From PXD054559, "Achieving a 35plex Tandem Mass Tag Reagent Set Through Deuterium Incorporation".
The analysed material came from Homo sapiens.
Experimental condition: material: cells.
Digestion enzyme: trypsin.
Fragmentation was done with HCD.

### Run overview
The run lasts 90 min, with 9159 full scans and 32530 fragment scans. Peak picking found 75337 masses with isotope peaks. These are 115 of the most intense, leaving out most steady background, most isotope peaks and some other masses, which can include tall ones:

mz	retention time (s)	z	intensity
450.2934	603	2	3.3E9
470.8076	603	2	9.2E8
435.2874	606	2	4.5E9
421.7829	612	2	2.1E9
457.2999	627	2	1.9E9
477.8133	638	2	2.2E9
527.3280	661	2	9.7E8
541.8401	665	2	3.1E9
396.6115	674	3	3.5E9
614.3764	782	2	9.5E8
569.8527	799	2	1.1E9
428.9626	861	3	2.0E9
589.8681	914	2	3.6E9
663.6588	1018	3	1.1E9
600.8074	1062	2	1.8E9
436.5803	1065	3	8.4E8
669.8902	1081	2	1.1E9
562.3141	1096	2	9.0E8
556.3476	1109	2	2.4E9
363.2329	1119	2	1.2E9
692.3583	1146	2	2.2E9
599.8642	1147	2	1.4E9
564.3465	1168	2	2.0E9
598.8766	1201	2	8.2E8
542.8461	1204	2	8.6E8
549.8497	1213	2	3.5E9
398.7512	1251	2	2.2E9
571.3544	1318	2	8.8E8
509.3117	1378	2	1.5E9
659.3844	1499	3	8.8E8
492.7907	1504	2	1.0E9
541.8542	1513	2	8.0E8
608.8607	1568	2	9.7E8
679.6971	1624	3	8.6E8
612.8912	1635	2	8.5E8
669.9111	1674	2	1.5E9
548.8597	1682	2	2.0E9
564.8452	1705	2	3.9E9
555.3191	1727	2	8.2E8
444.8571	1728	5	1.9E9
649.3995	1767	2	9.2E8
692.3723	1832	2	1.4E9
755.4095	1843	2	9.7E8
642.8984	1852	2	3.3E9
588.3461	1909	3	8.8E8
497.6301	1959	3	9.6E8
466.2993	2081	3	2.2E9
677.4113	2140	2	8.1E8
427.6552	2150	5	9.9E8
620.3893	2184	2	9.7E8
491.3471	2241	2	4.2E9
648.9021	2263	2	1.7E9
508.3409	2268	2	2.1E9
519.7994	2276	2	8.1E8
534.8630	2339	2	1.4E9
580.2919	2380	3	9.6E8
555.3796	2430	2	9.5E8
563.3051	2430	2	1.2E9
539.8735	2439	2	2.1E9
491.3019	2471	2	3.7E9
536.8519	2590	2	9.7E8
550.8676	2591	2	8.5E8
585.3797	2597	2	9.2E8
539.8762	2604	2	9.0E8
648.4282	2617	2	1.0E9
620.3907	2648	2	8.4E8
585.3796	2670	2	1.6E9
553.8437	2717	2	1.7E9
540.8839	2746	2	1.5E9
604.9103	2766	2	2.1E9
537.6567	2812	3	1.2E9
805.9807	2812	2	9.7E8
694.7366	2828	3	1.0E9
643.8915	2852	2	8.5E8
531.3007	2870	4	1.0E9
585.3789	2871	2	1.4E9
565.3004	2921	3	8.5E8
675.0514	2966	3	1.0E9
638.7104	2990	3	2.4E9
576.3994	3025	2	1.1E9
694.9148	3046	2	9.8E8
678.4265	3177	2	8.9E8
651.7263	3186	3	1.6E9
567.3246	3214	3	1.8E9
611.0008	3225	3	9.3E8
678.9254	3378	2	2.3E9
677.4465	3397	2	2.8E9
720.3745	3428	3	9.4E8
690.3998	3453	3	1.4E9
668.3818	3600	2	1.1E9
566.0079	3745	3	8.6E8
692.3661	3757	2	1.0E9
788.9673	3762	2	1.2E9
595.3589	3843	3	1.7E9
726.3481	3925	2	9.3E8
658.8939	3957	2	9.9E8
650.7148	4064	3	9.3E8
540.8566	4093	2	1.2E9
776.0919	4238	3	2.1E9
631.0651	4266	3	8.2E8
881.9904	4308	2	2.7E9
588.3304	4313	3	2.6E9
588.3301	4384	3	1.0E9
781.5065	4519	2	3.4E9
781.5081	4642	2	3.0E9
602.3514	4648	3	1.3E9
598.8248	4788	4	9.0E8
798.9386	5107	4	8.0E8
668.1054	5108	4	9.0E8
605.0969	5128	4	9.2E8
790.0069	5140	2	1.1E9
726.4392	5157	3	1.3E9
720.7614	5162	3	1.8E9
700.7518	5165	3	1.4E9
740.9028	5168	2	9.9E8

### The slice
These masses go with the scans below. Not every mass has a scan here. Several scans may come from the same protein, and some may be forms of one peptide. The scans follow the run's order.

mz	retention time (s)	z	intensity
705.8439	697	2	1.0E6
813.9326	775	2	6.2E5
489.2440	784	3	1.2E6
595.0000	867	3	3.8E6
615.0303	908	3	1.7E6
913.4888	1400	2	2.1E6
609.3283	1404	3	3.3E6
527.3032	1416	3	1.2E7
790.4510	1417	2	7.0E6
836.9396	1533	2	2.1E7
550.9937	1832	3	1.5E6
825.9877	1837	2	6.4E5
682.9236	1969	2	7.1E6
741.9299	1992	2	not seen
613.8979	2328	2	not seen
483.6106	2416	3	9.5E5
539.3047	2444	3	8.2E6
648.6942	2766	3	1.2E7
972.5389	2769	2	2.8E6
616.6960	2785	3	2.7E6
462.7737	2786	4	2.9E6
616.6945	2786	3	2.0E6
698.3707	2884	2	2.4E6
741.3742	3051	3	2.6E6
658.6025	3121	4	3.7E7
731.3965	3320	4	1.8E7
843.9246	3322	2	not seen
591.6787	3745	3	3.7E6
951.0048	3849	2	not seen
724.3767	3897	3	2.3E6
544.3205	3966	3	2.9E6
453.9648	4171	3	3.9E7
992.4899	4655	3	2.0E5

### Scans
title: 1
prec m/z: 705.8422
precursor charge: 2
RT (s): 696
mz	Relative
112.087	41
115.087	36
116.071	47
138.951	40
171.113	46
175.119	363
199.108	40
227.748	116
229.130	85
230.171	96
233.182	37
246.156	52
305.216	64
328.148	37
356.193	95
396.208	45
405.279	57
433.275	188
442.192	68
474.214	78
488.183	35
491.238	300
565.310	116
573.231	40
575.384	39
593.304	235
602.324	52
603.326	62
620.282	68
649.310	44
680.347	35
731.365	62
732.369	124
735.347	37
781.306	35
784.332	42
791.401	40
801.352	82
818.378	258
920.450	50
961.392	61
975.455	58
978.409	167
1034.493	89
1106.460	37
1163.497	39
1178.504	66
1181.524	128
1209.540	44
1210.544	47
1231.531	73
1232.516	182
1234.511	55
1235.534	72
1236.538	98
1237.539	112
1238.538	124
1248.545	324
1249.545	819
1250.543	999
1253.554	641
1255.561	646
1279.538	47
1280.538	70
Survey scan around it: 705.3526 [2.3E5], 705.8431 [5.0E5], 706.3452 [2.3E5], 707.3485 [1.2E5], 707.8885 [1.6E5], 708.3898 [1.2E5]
Fragment assignments:
y1 175.12
y2 246.16
y4 491.24
y5 620.28
y7 818.38
y8 978.41
b1 433.28
b2 593.30
b4 791.40
b5 920.45
b6 1034.49
y2-NH3 229.13
y4-NH3 474.21
y7-NH3 801.35
y8-NH3 961.39
a1 405.28
a2 565.31
internal PTE 328.15
internal PTEN 442.19
internal C[Carbamidomethyl]PTE 488.18
internal PTENM 573.23
imm(R-NH3) 112.09
intact tag 305.22
Candidates: {"[TMTpro]-QC[Carbamidomethyl]PTENMAR": 0.99}
From: U4/U6 small nuclear ribonucleoprotein Prp3 (PRPF3, O43395)

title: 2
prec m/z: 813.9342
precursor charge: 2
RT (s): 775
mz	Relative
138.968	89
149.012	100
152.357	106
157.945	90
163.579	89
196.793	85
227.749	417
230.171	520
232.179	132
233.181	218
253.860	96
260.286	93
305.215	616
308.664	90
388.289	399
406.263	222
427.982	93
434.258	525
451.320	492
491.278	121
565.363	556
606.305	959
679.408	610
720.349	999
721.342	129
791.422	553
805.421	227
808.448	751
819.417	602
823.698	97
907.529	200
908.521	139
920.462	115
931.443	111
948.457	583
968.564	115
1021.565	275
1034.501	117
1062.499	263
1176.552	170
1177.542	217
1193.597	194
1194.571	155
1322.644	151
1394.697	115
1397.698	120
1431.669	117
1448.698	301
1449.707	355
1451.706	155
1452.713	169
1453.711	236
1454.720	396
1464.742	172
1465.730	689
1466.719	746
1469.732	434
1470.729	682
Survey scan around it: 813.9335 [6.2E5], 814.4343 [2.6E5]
Fragment assignments:
y1 451.32
y2 565.36
y3 679.41
y4 808.45
y6 1021.57
y8 1193.60
b1 434.26
b2 491.28
b3 606.31
b4 720.35
b5 819.42
b6 948.46
b7 1062.50
b8 1176.55
y4-NH3 791.42
b6-NH3 931.44
a1 406.26
a6 920.46
a7 1034.50
p-NH3^2 805.42
intact tag 305.22
Candidates: {"[TMTpro]-EGDNVENNK[TMTpro]": 0.99}
From: Ras GTPase-activating protein 2 (RASA2, Q15283)

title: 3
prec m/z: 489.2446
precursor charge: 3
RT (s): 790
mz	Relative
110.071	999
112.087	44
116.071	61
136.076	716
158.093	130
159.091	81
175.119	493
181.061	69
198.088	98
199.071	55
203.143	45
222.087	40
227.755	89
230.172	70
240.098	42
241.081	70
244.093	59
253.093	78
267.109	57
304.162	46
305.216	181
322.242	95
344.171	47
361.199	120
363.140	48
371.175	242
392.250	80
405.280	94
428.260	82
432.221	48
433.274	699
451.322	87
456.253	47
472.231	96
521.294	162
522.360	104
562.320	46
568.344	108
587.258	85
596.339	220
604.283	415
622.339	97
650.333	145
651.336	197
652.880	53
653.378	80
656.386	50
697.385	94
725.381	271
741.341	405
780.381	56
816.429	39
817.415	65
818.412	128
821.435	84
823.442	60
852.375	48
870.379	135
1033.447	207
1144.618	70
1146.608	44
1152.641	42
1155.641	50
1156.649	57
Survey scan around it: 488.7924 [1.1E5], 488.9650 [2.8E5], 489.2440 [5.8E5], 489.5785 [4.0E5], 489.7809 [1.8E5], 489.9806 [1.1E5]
Fragment assignments:
y1 175.12
y2 361.20
y4 604.28
y5 741.34
y5^2 371.18
y6 870.38
y7 1033.45
b1 433.27
b2 596.34
b3 725.38
y1-NH3 158.09
y2-NH3 344.17
y3-NH3 472.23
y4-NH3 587.26
y6-H2O 852.38
a1 405.28
a2 568.34
a3 697.39
internal DQ 244.09
internal HD 253.09
internal EH 267.11
imm(H) 110.07
imm(R-NH3) 112.09
imm(Y) 136.08
imm(W) 159.09
intact tag 305.22
Candidates: {"[TMTpro]-QYEHDQWR": 0.99}
From: Constitutive coactivator of peroxisome proliferator-activated receptor gamma (FAM120B, Q96EK7)

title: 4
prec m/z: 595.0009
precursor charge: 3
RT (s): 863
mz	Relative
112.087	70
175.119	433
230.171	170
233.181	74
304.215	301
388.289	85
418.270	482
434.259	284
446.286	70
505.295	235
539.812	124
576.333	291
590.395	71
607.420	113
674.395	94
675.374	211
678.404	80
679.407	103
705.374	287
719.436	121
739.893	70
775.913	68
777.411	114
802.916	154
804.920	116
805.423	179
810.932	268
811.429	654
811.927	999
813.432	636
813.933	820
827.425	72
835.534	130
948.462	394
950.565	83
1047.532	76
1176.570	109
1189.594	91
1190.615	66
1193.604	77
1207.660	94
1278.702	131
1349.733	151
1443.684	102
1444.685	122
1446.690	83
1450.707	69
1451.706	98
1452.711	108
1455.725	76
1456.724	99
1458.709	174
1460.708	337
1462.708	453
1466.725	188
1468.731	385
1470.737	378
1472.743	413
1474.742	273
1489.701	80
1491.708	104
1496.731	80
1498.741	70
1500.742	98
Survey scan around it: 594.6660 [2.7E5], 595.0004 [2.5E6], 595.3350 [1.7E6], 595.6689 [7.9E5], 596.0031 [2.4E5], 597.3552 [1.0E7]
Fragment assignments:
y1 175.12
y2 607.42
y2^2 304.22
y7 1278.70
y8 1349.73
y8^2 675.37
b1 434.26
b2 505.30
b6 1047.53
b7 1176.57
y2-NH3 590.40
y3-NH3 719.44
imm(R-NH3) 112.09
Candidates: {"[TMTpro]-EAERQEEK[TMTpro]R": 0.95}
From: Rho GTPase-activating protein 4 (ARHGAP4, P98171)

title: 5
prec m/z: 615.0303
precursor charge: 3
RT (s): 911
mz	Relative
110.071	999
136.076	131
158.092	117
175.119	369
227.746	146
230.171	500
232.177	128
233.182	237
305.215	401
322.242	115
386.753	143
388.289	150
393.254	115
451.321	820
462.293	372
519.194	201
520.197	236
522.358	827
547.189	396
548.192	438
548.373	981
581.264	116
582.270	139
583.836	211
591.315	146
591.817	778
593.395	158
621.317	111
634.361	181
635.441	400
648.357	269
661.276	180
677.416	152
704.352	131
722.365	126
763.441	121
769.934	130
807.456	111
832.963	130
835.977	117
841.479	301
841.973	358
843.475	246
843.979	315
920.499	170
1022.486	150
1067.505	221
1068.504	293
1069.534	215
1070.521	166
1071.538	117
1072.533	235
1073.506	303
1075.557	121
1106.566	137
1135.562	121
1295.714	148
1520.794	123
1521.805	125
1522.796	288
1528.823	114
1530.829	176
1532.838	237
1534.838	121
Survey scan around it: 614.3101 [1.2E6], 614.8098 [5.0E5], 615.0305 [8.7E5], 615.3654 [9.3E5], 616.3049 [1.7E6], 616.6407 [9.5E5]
Fragment assignments:
y1 451.32
y2 548.37
y3 677.42
y5 920.50
y7 1106.57
b3^2 462.29
b5^2 583.84
b6 1295.71
b6^2 648.36
intact tag 305.22
Candidates: {"[TMTpro]-K[TMTpro]ADNEEPK[TMTpro]": 0.99}
From: Nuclear pore complex protein Nup153 (NUP153, P49790)

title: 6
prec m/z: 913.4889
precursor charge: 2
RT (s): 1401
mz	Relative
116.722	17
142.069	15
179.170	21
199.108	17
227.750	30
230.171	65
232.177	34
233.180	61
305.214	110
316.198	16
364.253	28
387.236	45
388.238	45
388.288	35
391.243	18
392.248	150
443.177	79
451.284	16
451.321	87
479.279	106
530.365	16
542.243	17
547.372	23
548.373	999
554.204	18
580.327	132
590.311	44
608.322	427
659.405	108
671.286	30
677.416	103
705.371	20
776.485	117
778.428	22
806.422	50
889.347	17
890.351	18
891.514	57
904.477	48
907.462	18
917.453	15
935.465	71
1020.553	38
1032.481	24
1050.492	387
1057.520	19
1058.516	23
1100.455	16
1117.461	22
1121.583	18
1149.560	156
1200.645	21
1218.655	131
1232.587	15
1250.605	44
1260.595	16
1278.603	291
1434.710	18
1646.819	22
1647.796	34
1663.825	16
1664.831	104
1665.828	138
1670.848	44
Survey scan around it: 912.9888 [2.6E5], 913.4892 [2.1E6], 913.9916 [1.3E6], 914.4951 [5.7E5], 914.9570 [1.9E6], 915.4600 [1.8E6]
Fragment assignments:
y1 451.32
y2 548.37
y3 677.42
y4 776.49
y5 891.51
y6 1020.55
y8 1218.66
b1 392.25
b2 479.28
b3 608.32
b4 705.37
b5 806.42
b6 935.47
b7 1050.49
b8 1149.56
b9 1278.60
y2-H2O 530.37
y3-H2O 659.41
y8-H2O 1200.65
b3-H2O 590.31
b6-H2O 917.45
b7-H2O 1032.48
b9-H2O 1260.60
a1 364.25
a2 451.28
a3 580.33
a5 778.43
a9 1250.61
p-H2O^2 904.48
internal PT 199.11
internal PTED 443.18
internal PTEDV 542.24
internal PTEDVE 671.29
intact tag 305.21
Candidates: {"[TMTpro]-SSEPTEDVEPK[TMTpro]": 0.99}
From: Trans-Golgi network integral membrane protein 2 (TGOLN2, O43493)

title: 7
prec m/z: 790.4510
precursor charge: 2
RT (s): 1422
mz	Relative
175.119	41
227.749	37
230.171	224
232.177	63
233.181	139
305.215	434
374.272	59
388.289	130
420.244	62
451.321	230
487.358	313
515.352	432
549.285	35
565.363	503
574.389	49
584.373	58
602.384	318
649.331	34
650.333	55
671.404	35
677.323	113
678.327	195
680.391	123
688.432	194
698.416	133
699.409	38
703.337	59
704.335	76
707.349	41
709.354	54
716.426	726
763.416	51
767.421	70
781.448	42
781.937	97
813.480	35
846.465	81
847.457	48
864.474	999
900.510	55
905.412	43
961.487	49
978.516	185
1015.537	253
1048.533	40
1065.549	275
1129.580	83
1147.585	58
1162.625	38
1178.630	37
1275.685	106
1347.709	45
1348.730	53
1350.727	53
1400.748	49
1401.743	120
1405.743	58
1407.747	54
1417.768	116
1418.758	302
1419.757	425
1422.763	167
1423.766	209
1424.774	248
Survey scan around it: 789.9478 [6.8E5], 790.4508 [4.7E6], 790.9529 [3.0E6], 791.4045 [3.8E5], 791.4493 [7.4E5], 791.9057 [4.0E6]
Fragment assignments:
y1 451.32
y2 565.36
y3 680.39
y4 767.42
y5 864.47
y6 978.52
y7 1065.55
y8 1178.63
b2 515.35
b3 602.38
b4 716.43
b5 813.48
b6 900.51
b7 1015.54
b8 1129.58
y5-H2O 846.47
y6-NH3 961.49
b3-H2O 584.37
b4-H2O 698.42
a1 374.27
a2 487.36
a3 574.39
a4 688.43
p-H2O^2 781.45
p-NH3^2 781.94
intact tag 305.22
Candidates: {"[TMTpro]-PISNPSDNK[TMTpro]": 0.99}
From: Trans-Golgi network integral membrane protein 2 (TGOLN2, O43493)

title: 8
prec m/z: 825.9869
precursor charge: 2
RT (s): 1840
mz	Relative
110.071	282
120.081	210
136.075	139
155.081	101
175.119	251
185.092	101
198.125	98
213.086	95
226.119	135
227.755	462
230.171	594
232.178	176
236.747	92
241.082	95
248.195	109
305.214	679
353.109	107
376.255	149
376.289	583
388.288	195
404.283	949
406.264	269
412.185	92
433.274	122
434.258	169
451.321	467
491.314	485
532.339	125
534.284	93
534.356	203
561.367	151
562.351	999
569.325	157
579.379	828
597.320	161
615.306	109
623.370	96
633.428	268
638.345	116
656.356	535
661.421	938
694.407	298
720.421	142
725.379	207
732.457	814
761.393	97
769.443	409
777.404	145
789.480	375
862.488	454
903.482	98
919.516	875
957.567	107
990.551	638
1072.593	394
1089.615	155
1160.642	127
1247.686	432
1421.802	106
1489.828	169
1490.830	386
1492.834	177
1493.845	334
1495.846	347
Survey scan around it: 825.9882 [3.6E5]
Fragment assignments:
y1 451.32
y2 579.38
y3 694.41
y5 862.49
y6 919.52
y7 990.55
y8 1089.62
y9 1160.64
y10 1247.69
b1 404.28
b2 491.31
b3 562.35
b4 661.42
b5 732.46
b6 789.48
b8 957.57
b9 1072.59
y2-H2O 561.37
a1 376.29
a3 534.36
a4 633.43
internal GP 155.08
internal AGP 226.12
internal PADQ 412.19
intact tag 305.21
Candidates: {"[TMTpro]-VSAVAGPADQK[TMTpro]": 0.99}
From: Centrosome-associated protein ALMS1 (ALMS1, Q8TCU4)

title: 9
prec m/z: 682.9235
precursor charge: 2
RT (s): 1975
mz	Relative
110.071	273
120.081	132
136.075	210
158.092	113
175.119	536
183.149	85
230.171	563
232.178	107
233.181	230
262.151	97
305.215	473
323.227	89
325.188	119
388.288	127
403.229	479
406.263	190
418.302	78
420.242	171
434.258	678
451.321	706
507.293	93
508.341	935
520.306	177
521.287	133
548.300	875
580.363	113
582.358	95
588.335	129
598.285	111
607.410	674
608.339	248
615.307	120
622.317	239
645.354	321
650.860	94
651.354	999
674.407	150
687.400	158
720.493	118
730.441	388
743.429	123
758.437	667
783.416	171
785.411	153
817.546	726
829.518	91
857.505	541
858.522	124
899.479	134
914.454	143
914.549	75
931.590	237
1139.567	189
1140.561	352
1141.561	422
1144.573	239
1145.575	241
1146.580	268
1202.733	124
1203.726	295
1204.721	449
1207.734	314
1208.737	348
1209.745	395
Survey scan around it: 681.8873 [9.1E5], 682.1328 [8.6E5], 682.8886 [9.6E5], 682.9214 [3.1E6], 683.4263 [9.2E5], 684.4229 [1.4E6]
Fragment assignments:
y1 451.32
y2 508.34
y3 607.41
y4 720.49
y5 817.55
y6 931.59
b1 434.26
b2 548.30
b3 645.35
b4 758.44
b5 857.51
a1 406.26
a2 520.31
a4 730.44
p-NH3^2 674.41
internal NPI 325.19
intact tag 305.22
Candidates: {"[TMTpro]-ENPIVGK[TMTpro]": 0.99}
From: Ras GTPase-activating protein 2 (RASA2, Q15283)

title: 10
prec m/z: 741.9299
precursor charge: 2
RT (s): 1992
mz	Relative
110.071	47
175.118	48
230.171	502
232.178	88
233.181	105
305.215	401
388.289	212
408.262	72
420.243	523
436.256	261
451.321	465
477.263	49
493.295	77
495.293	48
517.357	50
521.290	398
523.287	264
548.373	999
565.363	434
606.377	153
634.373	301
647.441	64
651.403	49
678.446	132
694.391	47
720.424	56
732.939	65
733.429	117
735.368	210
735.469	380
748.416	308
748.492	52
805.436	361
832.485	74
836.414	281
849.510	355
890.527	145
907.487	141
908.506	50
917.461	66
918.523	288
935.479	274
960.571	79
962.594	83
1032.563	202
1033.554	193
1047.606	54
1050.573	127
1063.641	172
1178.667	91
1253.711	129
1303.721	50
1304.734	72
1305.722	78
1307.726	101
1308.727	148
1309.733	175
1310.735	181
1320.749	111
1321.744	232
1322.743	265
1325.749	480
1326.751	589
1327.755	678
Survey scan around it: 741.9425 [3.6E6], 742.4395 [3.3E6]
Fragment assignments:
y1 451.32
y2 548.37
y3 647.44
y4 748.49
y6 960.57
y7 1047.61
b1 436.26
b2 523.29
b4 735.37
b5 836.41
b6 935.48
a1 408.26
a2 495.29
a6 907.49
intact tag 305.22
Candidates: {"[TMTpro]-MSPDTVPK[TMTpro]": 0.99}
From: Centrosome-associated protein ALMS1 (ALMS1, Q8TCU4)
Looks chimeric with: [TMTpro]-DTINGLNK[TMTpro] (2+, m/z 741.94): b2 521.29, y2 565.36, b3 634.37, y3 678.45, y4 735.47, b4 748.42, b5 805.44, y5 849.51, b6 918.52, y6 962.59, b7 1032.56, y7 1063.64

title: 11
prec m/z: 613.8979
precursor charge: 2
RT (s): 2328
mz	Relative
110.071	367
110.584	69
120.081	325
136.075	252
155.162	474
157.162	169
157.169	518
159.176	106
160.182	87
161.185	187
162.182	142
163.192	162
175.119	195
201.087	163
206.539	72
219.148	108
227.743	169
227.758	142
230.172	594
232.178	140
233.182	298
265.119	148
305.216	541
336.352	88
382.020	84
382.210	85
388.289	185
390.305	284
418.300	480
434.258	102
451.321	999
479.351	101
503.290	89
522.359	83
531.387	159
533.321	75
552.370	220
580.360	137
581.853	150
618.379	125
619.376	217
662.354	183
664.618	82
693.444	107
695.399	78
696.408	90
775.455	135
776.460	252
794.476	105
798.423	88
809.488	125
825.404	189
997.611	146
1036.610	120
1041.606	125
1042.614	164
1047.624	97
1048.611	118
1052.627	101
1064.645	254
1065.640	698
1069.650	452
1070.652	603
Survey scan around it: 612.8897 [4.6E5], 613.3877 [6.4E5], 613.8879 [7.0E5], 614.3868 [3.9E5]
Fragment assignments: no assignments
Candidates: unknown

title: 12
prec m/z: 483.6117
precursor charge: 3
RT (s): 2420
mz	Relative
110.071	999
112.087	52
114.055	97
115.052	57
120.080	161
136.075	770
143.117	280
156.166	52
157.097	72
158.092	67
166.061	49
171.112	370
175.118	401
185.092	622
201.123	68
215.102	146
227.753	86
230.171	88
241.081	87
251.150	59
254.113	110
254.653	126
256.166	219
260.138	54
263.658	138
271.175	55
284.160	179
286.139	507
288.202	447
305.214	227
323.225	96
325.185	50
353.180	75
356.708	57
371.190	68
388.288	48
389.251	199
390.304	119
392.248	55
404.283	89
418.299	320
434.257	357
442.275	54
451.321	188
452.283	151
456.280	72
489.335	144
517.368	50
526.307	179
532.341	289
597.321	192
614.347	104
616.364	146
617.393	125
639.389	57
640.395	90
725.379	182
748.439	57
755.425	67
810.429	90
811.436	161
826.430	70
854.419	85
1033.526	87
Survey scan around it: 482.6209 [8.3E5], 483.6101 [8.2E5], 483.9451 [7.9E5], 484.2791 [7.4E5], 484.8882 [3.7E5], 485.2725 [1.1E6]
Fragment assignments:
y1 175.12
y2 288.20
y3 389.25
y4 526.31
y4^2 263.66
y5 639.39
b1 418.30
b2 532.34
b4 810.43
y1-NH3 158.09
y2-NH3 271.18
y4-H2O^2 254.65
a1 390.30
imm(H) 110.07
imm(R-NH3) 112.09
imm(Y) 136.08
intact tag 305.21
Candidates: {"[TMTpro]-LNYDIHTLR": 0.99}
From: Melanoregulin (MREG, Q8N565)

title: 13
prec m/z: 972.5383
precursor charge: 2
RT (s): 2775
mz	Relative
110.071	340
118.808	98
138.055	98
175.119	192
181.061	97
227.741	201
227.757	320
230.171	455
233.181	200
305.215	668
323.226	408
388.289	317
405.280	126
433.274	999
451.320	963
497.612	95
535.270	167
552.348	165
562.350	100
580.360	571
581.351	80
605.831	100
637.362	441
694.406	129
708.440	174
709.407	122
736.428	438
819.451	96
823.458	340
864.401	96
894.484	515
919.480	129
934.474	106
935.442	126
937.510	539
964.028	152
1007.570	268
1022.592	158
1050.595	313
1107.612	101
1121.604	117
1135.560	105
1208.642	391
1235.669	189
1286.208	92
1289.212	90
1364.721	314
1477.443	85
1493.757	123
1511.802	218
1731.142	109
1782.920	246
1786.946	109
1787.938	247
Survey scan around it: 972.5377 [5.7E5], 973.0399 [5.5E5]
Fragment assignments:
y1 451.32
y2 580.36
y3 709.41
y5 894.48
y6 1007.57
y7 1121.60
y8 1208.64
y11 1511.80
b1 433.27
b3 637.36
b4 736.43
b5 823.46
b6 937.51
b7 1050.60
b8 1107.61
b9 1235.67
b10 1364.72
b11 1493.76
y2-H2O 562.35
y4-H2O 819.45
a1 405.28
a2 552.35
a4 708.44
a7 1022.59
p-NH3^2 964.03
intact tag 305.22
Candidates: {"[TMTpro]-QFGVSNLGQEEK[TMTpro]": 0.99}
From: Nuclear pore complex protein Nup153 (NUP153, P49790)

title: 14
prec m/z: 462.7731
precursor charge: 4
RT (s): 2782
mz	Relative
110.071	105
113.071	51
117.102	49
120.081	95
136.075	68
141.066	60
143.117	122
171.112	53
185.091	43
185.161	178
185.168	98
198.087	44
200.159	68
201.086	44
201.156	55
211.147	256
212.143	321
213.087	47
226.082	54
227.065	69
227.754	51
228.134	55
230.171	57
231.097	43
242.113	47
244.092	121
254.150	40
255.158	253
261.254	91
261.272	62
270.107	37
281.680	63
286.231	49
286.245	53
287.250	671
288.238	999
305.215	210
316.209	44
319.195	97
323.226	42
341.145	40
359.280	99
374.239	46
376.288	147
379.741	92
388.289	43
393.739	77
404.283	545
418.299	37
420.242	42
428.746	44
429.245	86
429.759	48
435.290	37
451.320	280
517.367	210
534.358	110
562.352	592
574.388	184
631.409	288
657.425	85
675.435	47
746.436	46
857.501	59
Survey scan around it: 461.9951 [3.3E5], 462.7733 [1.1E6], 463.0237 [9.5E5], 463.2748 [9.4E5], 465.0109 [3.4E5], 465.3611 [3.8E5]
Fragment assignments:
y1 451.32
y2 534.36
y3 631.41
y3^2 316.21
y4 746.44
b1 404.28
b2 517.37
b3 574.39
b4 675.44
y5-H2O^2 428.75
b4-H2O 657.43
b6-H2O 857.50
a1 376.29
internal QDP 341.15
intact tag 305.22
Candidates: {"[TMTpro]-VLGTEAVQDPT[Dehydrated]K[TMTpro]": 0.90}
From: U4/U6 small nuclear ribonucleoprotein Prp3 (PRPF3, O43395)

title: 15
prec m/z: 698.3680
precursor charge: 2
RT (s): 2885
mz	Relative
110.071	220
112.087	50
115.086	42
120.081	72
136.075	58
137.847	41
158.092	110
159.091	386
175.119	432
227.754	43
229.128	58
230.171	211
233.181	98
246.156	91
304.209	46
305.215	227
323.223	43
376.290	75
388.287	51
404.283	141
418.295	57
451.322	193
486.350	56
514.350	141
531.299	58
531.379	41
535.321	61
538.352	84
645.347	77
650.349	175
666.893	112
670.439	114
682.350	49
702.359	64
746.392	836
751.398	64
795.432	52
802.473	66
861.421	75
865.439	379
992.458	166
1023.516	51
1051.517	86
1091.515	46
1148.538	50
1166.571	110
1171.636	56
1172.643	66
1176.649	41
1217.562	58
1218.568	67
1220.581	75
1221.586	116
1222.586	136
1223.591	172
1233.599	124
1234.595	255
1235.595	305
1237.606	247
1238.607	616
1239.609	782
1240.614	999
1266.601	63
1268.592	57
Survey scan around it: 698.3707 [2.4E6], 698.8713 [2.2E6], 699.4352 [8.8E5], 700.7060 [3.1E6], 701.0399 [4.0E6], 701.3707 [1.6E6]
Fragment assignments:
y1 175.12
y2 246.16
y4 531.30
y5 645.35
y6 746.39
y7 861.42
y8 992.46
b1 404.28
b2 535.32
b3 650.35
b4 751.40
b5 865.44
b6 1051.52
y1-NH3 158.09
y2-NH3 229.13
a1 376.29
imm(R-NH3) 112.09
imm(W) 159.09
intact tag 305.22
Candidates: {"[TMTpro]-VMDTNWVAR": 0.90}
From: Rho GTPase-activating protein 44 (ARHGAP44, Q17R89)

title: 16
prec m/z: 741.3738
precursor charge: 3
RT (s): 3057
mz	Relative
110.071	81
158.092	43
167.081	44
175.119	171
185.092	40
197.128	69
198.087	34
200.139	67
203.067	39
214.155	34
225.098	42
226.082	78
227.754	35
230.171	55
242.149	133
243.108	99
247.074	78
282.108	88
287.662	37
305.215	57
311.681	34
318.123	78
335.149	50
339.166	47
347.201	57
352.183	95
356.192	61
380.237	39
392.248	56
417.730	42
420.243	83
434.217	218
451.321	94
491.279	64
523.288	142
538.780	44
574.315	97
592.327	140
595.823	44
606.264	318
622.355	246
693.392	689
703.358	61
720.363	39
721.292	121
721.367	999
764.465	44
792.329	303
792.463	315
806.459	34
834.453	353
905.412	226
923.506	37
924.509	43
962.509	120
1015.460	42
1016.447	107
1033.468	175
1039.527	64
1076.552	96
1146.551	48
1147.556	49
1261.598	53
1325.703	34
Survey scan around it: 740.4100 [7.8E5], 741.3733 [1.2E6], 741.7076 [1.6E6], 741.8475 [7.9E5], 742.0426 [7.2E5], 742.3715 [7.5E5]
Fragment assignments:
y1 175.12
y2 335.15
y3 434.22
y5 606.26
y6 721.29
y7 792.33
y8 905.41
y9 1033.47
y10 1146.55
b1 420.24
b2 491.28
b3 592.33
b4 721.37
b5 834.45
b6 962.51
b7 1076.55
y1-NH3 158.09
y2-NH3 318.12
y9-H2O 1015.46
y9-NH3 1016.45
b3-H2O 574.32
b4-H2O 703.36
a1 392.25
a5 806.46
internal IQ-CO 214.16
internal IQ 242.15
internal QN 243.11
internal IQN 356.19
intact tag 305.22
y10 isotope 1147.56
Candidates: {"[TMTpro]-DATEIQNIQIADGDVC[Carbamidomethyl]R": 0.99}
From: Vacuolar protein sorting-associated protein 26C (VPS26C, O14972)

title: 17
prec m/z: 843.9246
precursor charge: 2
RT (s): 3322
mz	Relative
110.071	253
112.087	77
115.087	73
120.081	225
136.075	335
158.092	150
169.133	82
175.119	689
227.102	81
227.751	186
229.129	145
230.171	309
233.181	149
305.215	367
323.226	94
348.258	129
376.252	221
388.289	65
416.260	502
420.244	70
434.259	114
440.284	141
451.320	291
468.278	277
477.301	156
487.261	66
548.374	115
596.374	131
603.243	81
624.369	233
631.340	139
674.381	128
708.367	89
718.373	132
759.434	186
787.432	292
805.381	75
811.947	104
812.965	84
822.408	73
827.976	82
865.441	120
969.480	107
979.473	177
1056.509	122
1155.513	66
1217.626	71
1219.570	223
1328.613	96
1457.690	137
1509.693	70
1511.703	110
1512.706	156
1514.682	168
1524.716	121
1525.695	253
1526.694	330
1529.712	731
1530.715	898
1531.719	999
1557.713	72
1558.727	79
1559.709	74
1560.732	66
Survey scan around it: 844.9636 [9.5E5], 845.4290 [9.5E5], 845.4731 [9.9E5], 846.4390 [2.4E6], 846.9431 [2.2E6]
Fragment assignments:
y1 175.12
y4 416.26
y6 708.37
y7 822.41
y8 969.48
y9 1056.51
y10 1219.57
b1 468.28
b2 631.34
b3 718.37
b4 865.44
b5 979.47
b8 1328.61
y1-NH3 158.09
y2-NH3 229.13
y7-NH3 805.38
a1 440.28
imm(R-NH3) 112.09
imm(F) 120.08
imm(Y) 136.08
intact tag 305.22
Candidates: {"[TMTpro]-YYSFNYEGIAR": 0.99}
From: Ectonucleotide pyrophosphatase/phosphodiesterase family member 1 (ENPP1, P22413)

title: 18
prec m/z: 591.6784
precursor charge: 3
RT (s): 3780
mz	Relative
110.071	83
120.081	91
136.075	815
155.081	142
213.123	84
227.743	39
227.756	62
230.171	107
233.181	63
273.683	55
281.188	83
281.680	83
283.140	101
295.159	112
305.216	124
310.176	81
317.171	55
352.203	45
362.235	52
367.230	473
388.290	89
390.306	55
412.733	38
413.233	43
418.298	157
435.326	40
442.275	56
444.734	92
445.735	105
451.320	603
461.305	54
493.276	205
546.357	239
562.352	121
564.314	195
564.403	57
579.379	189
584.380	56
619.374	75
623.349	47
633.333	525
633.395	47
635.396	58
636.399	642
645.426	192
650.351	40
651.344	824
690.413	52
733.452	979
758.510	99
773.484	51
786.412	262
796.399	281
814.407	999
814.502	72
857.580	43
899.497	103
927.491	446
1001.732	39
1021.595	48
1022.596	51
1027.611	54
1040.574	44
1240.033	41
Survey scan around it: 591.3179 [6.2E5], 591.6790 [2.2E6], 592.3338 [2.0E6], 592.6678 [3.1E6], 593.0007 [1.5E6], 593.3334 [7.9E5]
Fragment assignments:
y1 451.32
y2 579.38
y3 636.40
y4 733.45
y4^2 367.23
b1 362.24
b2 493.28
b3 564.31
b4 651.34
b5 814.41
b6 927.49
b7 1040.57
y2-NH3 562.35
y2-NH3^2 281.68
y3-NH3 619.37
b4-H2O 633.33
b5-H2O 796.40
a4 623.35
a5 786.41
a6 899.50
internal PG 155.08
internal PGQ 283.14
imm(Y) 136.08
intact tag 305.22
Candidates: {"[TMTpro]-GMASYLLPGQK[TMTpro]": 0.99}
From: Constitutive coactivator of peroxisome proliferator-activated receptor gamma (FAM120B, Q96EK7)

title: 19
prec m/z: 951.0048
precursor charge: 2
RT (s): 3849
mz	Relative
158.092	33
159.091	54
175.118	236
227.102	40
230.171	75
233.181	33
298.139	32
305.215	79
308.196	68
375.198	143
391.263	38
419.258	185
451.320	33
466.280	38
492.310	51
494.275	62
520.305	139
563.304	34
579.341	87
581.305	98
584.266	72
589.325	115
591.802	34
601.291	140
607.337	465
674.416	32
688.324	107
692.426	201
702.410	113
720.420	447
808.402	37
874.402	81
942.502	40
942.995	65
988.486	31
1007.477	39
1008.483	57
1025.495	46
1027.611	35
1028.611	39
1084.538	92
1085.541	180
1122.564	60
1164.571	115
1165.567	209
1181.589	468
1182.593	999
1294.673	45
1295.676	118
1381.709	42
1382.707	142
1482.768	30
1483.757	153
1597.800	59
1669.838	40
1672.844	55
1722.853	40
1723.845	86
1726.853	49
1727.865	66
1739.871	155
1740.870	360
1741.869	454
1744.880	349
Fragment assignments:
y1 175.12
y3 375.20
y5 601.29
y6 688.32
y7 874.40
y9 1084.54
y10 1181.59
y11 1294.67
y12 1381.71
y13 1482.77
b1 419.26
b2 520.31
b3 607.34
b4 720.42
b7 1027.61
y1-NH3 158.09
y5-NH3 584.27
y10-NH3 1164.57
b3-H2O 589.33
b4-H2O 702.41
a1 391.26
a2 492.31
a3 579.34
a4 692.43
p-NH3^2 942.50
internal PE 227.10
internal PEA 298.14
internal LPP 308.20
internal PPLW 494.28
internal PPLWS 581.31
imm(W) 159.09
intact tag 305.22
b7 isotope 1028.61
Candidates: {"[TMTpro]-NTSLPPLWSPEAER": 0.99}
From: Nuclear pore complex protein Nup153 (NUP153, P49790)

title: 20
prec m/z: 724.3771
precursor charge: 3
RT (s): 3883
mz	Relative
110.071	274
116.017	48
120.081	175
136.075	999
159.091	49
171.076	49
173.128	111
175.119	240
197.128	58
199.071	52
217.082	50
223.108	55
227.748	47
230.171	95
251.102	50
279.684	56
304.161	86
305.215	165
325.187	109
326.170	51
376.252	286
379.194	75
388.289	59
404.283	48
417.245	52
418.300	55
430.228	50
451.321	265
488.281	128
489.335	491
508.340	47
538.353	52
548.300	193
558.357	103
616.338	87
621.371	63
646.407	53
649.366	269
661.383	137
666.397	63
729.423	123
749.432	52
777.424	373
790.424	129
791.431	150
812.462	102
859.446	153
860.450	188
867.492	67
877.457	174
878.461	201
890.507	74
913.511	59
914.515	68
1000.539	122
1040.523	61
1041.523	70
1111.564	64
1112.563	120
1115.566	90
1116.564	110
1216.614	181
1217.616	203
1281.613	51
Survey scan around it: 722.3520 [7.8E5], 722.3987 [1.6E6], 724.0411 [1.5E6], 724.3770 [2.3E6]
Fragment assignments:
y1 175.12
y2 304.16
y3 417.25
y4 488.28
y5 616.34
y6 729.42
b1 376.25
b2 489.34
b3 649.37
b4 777.42
b5 890.51
y7-CH4SO 812.46
y8-CH4SO 913.51
y9-CH4SO 1000.54
y10-CH4SO 1115.57
y11-CH4SO 1216.61
a3 621.37
a4 749.43
intact tag 305.22
y8-CH4SO isotope 914.52
y10-CH4SO isotope 1116.56
y11-CH4SO isotope 1217.62
Candidates: {"[TMTpro]-ALC[Carbamidomethyl]QITDSTM[Oxidation]LQAIER picked at isotope +1": 0.99}
From: Coatomer subunit gamma-1 (COPG1, Q9Y678)

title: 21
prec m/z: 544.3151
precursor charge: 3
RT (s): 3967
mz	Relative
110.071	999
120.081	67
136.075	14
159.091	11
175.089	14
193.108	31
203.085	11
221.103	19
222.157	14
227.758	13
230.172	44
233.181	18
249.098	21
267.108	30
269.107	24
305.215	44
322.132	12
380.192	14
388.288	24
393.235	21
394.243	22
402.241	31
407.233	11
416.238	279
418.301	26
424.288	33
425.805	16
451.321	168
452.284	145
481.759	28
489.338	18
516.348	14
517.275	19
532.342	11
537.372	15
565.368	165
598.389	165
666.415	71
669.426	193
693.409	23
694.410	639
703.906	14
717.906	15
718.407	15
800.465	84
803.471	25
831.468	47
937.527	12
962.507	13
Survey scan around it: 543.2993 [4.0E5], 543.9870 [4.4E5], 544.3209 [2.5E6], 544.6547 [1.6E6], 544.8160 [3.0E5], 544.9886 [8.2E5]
Fragment assignments:
y1 451.32
y2 598.39
y3 669.43
y4 800.47
y5 937.53
b1 452.28
b2 565.37
b3 694.41
b4 831.47
b4^2 416.24
b5 962.51
b5^2 481.76
b6^2 517.28
b4-H2O^2 407.23
a1 424.29
a2 537.37
a3 666.42
a4 803.47
internal MA-CO 175.09
internal MA 203.09
internal EH-H2O 249.10
internal EH 267.11
internal HM 269.11
internal LEH 380.19
imm(H) 110.07
imm(F) 120.08
intact tag 305.22
Candidates: {"[TMTpro]-FLEHMAFK[TMTpro]": 0.99}
From: Mitochondrial-processing peptidase subunit beta (PMPCB, O75439)

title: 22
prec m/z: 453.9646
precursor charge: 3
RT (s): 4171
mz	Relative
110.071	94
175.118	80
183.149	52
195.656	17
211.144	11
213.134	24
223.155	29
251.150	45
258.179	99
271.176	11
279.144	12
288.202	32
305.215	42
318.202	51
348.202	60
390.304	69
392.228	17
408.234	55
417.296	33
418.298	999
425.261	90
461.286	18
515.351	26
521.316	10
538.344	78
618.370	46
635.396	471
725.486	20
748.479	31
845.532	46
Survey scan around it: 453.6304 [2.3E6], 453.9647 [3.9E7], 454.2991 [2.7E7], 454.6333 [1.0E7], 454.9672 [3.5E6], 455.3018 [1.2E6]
Fragment assignments:
y1 175.12
y2 288.20
y3 425.26
y3^2 213.13
y4 538.34
y5 635.40
y5^2 318.20
y6 748.48
y7 845.53
b1 418.30
b2 515.35
b4 725.49
y2-NH3 271.18
y3-NH3 408.23
y4-NH3 521.32
y5-NH3 618.37
a1 390.30
internal PL-CO 183.15
internal PL 211.14
internal LH-CO 223.16
internal LH 251.15
internal PLH 348.20
internal LPLH 461.29
imm(H) 110.07
intact tag 305.22
Candidates: {"[TMTpro]-LPPLPLHIR": 0.99}
From: Phosphatase and actin regulator 4 (PHACTR4, Q8IZ21)

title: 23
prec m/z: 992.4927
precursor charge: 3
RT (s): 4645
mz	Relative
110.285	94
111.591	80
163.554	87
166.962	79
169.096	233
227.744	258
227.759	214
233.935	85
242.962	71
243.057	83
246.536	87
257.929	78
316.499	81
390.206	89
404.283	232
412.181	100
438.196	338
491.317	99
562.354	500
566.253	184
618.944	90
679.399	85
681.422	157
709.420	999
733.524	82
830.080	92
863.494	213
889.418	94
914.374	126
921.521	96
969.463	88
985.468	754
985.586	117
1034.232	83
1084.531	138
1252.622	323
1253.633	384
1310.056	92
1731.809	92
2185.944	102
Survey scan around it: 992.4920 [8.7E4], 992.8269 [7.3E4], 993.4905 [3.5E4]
Fragment assignments:
y3 390.21
y8 985.47
y9 1084.53
y11 1252.62
b1 404.28
b2 491.32
b3 562.35
b4 709.42
b6 863.49
a4 681.42
internal PA 169.10
internal PADQ 412.18
internal PGPAD 438.20
internal PGPADQ 566.25
y11 isotope 1253.63
Candidates: {"[TMTpro]-VSAFPGPADQMTDTPAVPSTFYSQR picked at isotope +1": 0.90}
From: Centrosome-associated protein ALMS1 (ALMS1, Q8TCU4)

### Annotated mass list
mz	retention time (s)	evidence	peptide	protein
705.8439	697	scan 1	[TMTpro]-QC[Carbamidomethyl]PTENMAR	PRPF3
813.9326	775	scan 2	[TMTpro]-EGDNVENNK[TMTpro]	RASA2
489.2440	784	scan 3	[TMTpro]-QYEHDQWR	FAM120B
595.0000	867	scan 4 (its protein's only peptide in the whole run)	[TMTpro]-EAERQEEK[TMTpro]R	ARHGAP4 (rests on one peptide)
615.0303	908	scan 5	[TMTpro]-K[TMTpro]ADNEEPK[TMTpro]	NUP153
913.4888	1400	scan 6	[TMTpro]-SSEPTEDVEPK[TMTpro]	TGOLN2
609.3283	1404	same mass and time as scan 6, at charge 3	[TMTpro]-SSEPTEDVEPK[TMTpro]	TGOLN2
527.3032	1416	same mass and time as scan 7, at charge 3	[TMTpro]-PISNPSDNK[TMTpro]	TGOLN2
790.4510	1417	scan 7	[TMTpro]-PISNPSDNK[TMTpro]	TGOLN2
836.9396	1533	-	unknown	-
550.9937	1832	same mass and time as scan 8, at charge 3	[TMTpro]-VSAVAGPADQK[TMTpro]	ALMS1
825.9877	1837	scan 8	[TMTpro]-VSAVAGPADQK[TMTpro]	ALMS1
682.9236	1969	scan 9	[TMTpro]-ENPIVGK[TMTpro]	RASA2
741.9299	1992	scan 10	[TMTpro]-MSPDTVPK[TMTpro]	ALMS1
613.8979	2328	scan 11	unknown	-
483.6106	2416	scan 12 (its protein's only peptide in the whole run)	[TMTpro]-LNYDIHTLR	MREG (rests on one peptide)
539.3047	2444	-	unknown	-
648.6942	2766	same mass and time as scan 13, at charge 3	[TMTpro]-QFGVSNLGQEEK[TMTpro]	NUP153
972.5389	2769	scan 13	[TMTpro]-QFGVSNLGQEEK[TMTpro]	NUP153
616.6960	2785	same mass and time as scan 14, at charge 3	[TMTpro]-VLGTEAVQDPT[Dehydrated]K[TMTpro]	PRPF3
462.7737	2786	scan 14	[TMTpro]-VLGTEAVQDPT[Dehydrated]K[TMTpro]	PRPF3
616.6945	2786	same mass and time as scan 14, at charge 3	[TMTpro]-VLGTEAVQDPT[Dehydrated]K[TMTpro]	PRPF3
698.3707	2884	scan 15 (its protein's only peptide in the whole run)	[TMTpro]-VMDTNWVAR	ARHGAP44 (rests on one peptide)
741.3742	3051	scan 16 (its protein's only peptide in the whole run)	[TMTpro]-DATEIQNIQIADGDVC[Carbamidomethyl]R	VPS26C (rests on one peptide)
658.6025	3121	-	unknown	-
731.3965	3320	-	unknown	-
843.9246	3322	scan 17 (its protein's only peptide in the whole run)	[TMTpro]-YYSFNYEGIAR	ENPP1 (rests on one peptide)
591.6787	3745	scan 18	[TMTpro]-GMASYLLPGQK[TMTpro]	FAM120B
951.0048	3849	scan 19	[TMTpro]-NTSLPPLWSPEAER	NUP153
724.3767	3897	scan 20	[TMTpro]-ALC[Carbamidomethyl]QITDSTM[Oxidation]LQAIER picked at isotope +1	COPG1
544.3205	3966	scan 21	[TMTpro]-FLEHMAFK[TMTpro]	PMPCB
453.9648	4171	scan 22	[TMTpro]-LPPLPLHIR	PHACTR4
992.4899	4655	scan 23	[TMTpro]-VSAFPGPADQMTDTPAVPSTFYSQR picked at isotope +1	ALMS1

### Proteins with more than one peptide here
- Scans 1 and 14: 2 peptides of U4/U6 small nuclear ribonucleoprotein Prp3 (PRPF3, O43395). These scans cover residues 484-495 and 650-658 of its 683 residues.
- Scans 2 and 9: 2 peptides of Ras GTPase-activating protein 2 (RASA2, Q15283). These scans cover residues 445-453 and 842-848 of its 850 residues.
- Scans 3 and 18: 2 peptides of Constitutive coactivator of peroxisome proliferator-activated receptor gamma (FAM120B, Q96EK7). These scans cover residues 300-310 and 901-908 of its 910 residues.
- Scans 5, 13 and 19: 3 peptides of Nuclear pore complex protein Nup153 (NUP153, P49790). These scans cover residues 201-214, 999-1010 and 1121-1128 of its 1475 residues.
- Scans 6 and 7: 2 peptides of Trans-Golgi network integral membrane protein 2 (TGOLN2, O43493). These scans cover residues 265-273 and 314-324 of its 437 residues.
- Scans 8, 10 and 23: 3 peptides of Centrosome-associated protein ALMS1 (ALMS1, Q8TCU4). These scans cover residues 463-470, 790-800 and 1076-1100 of its 4168 residues.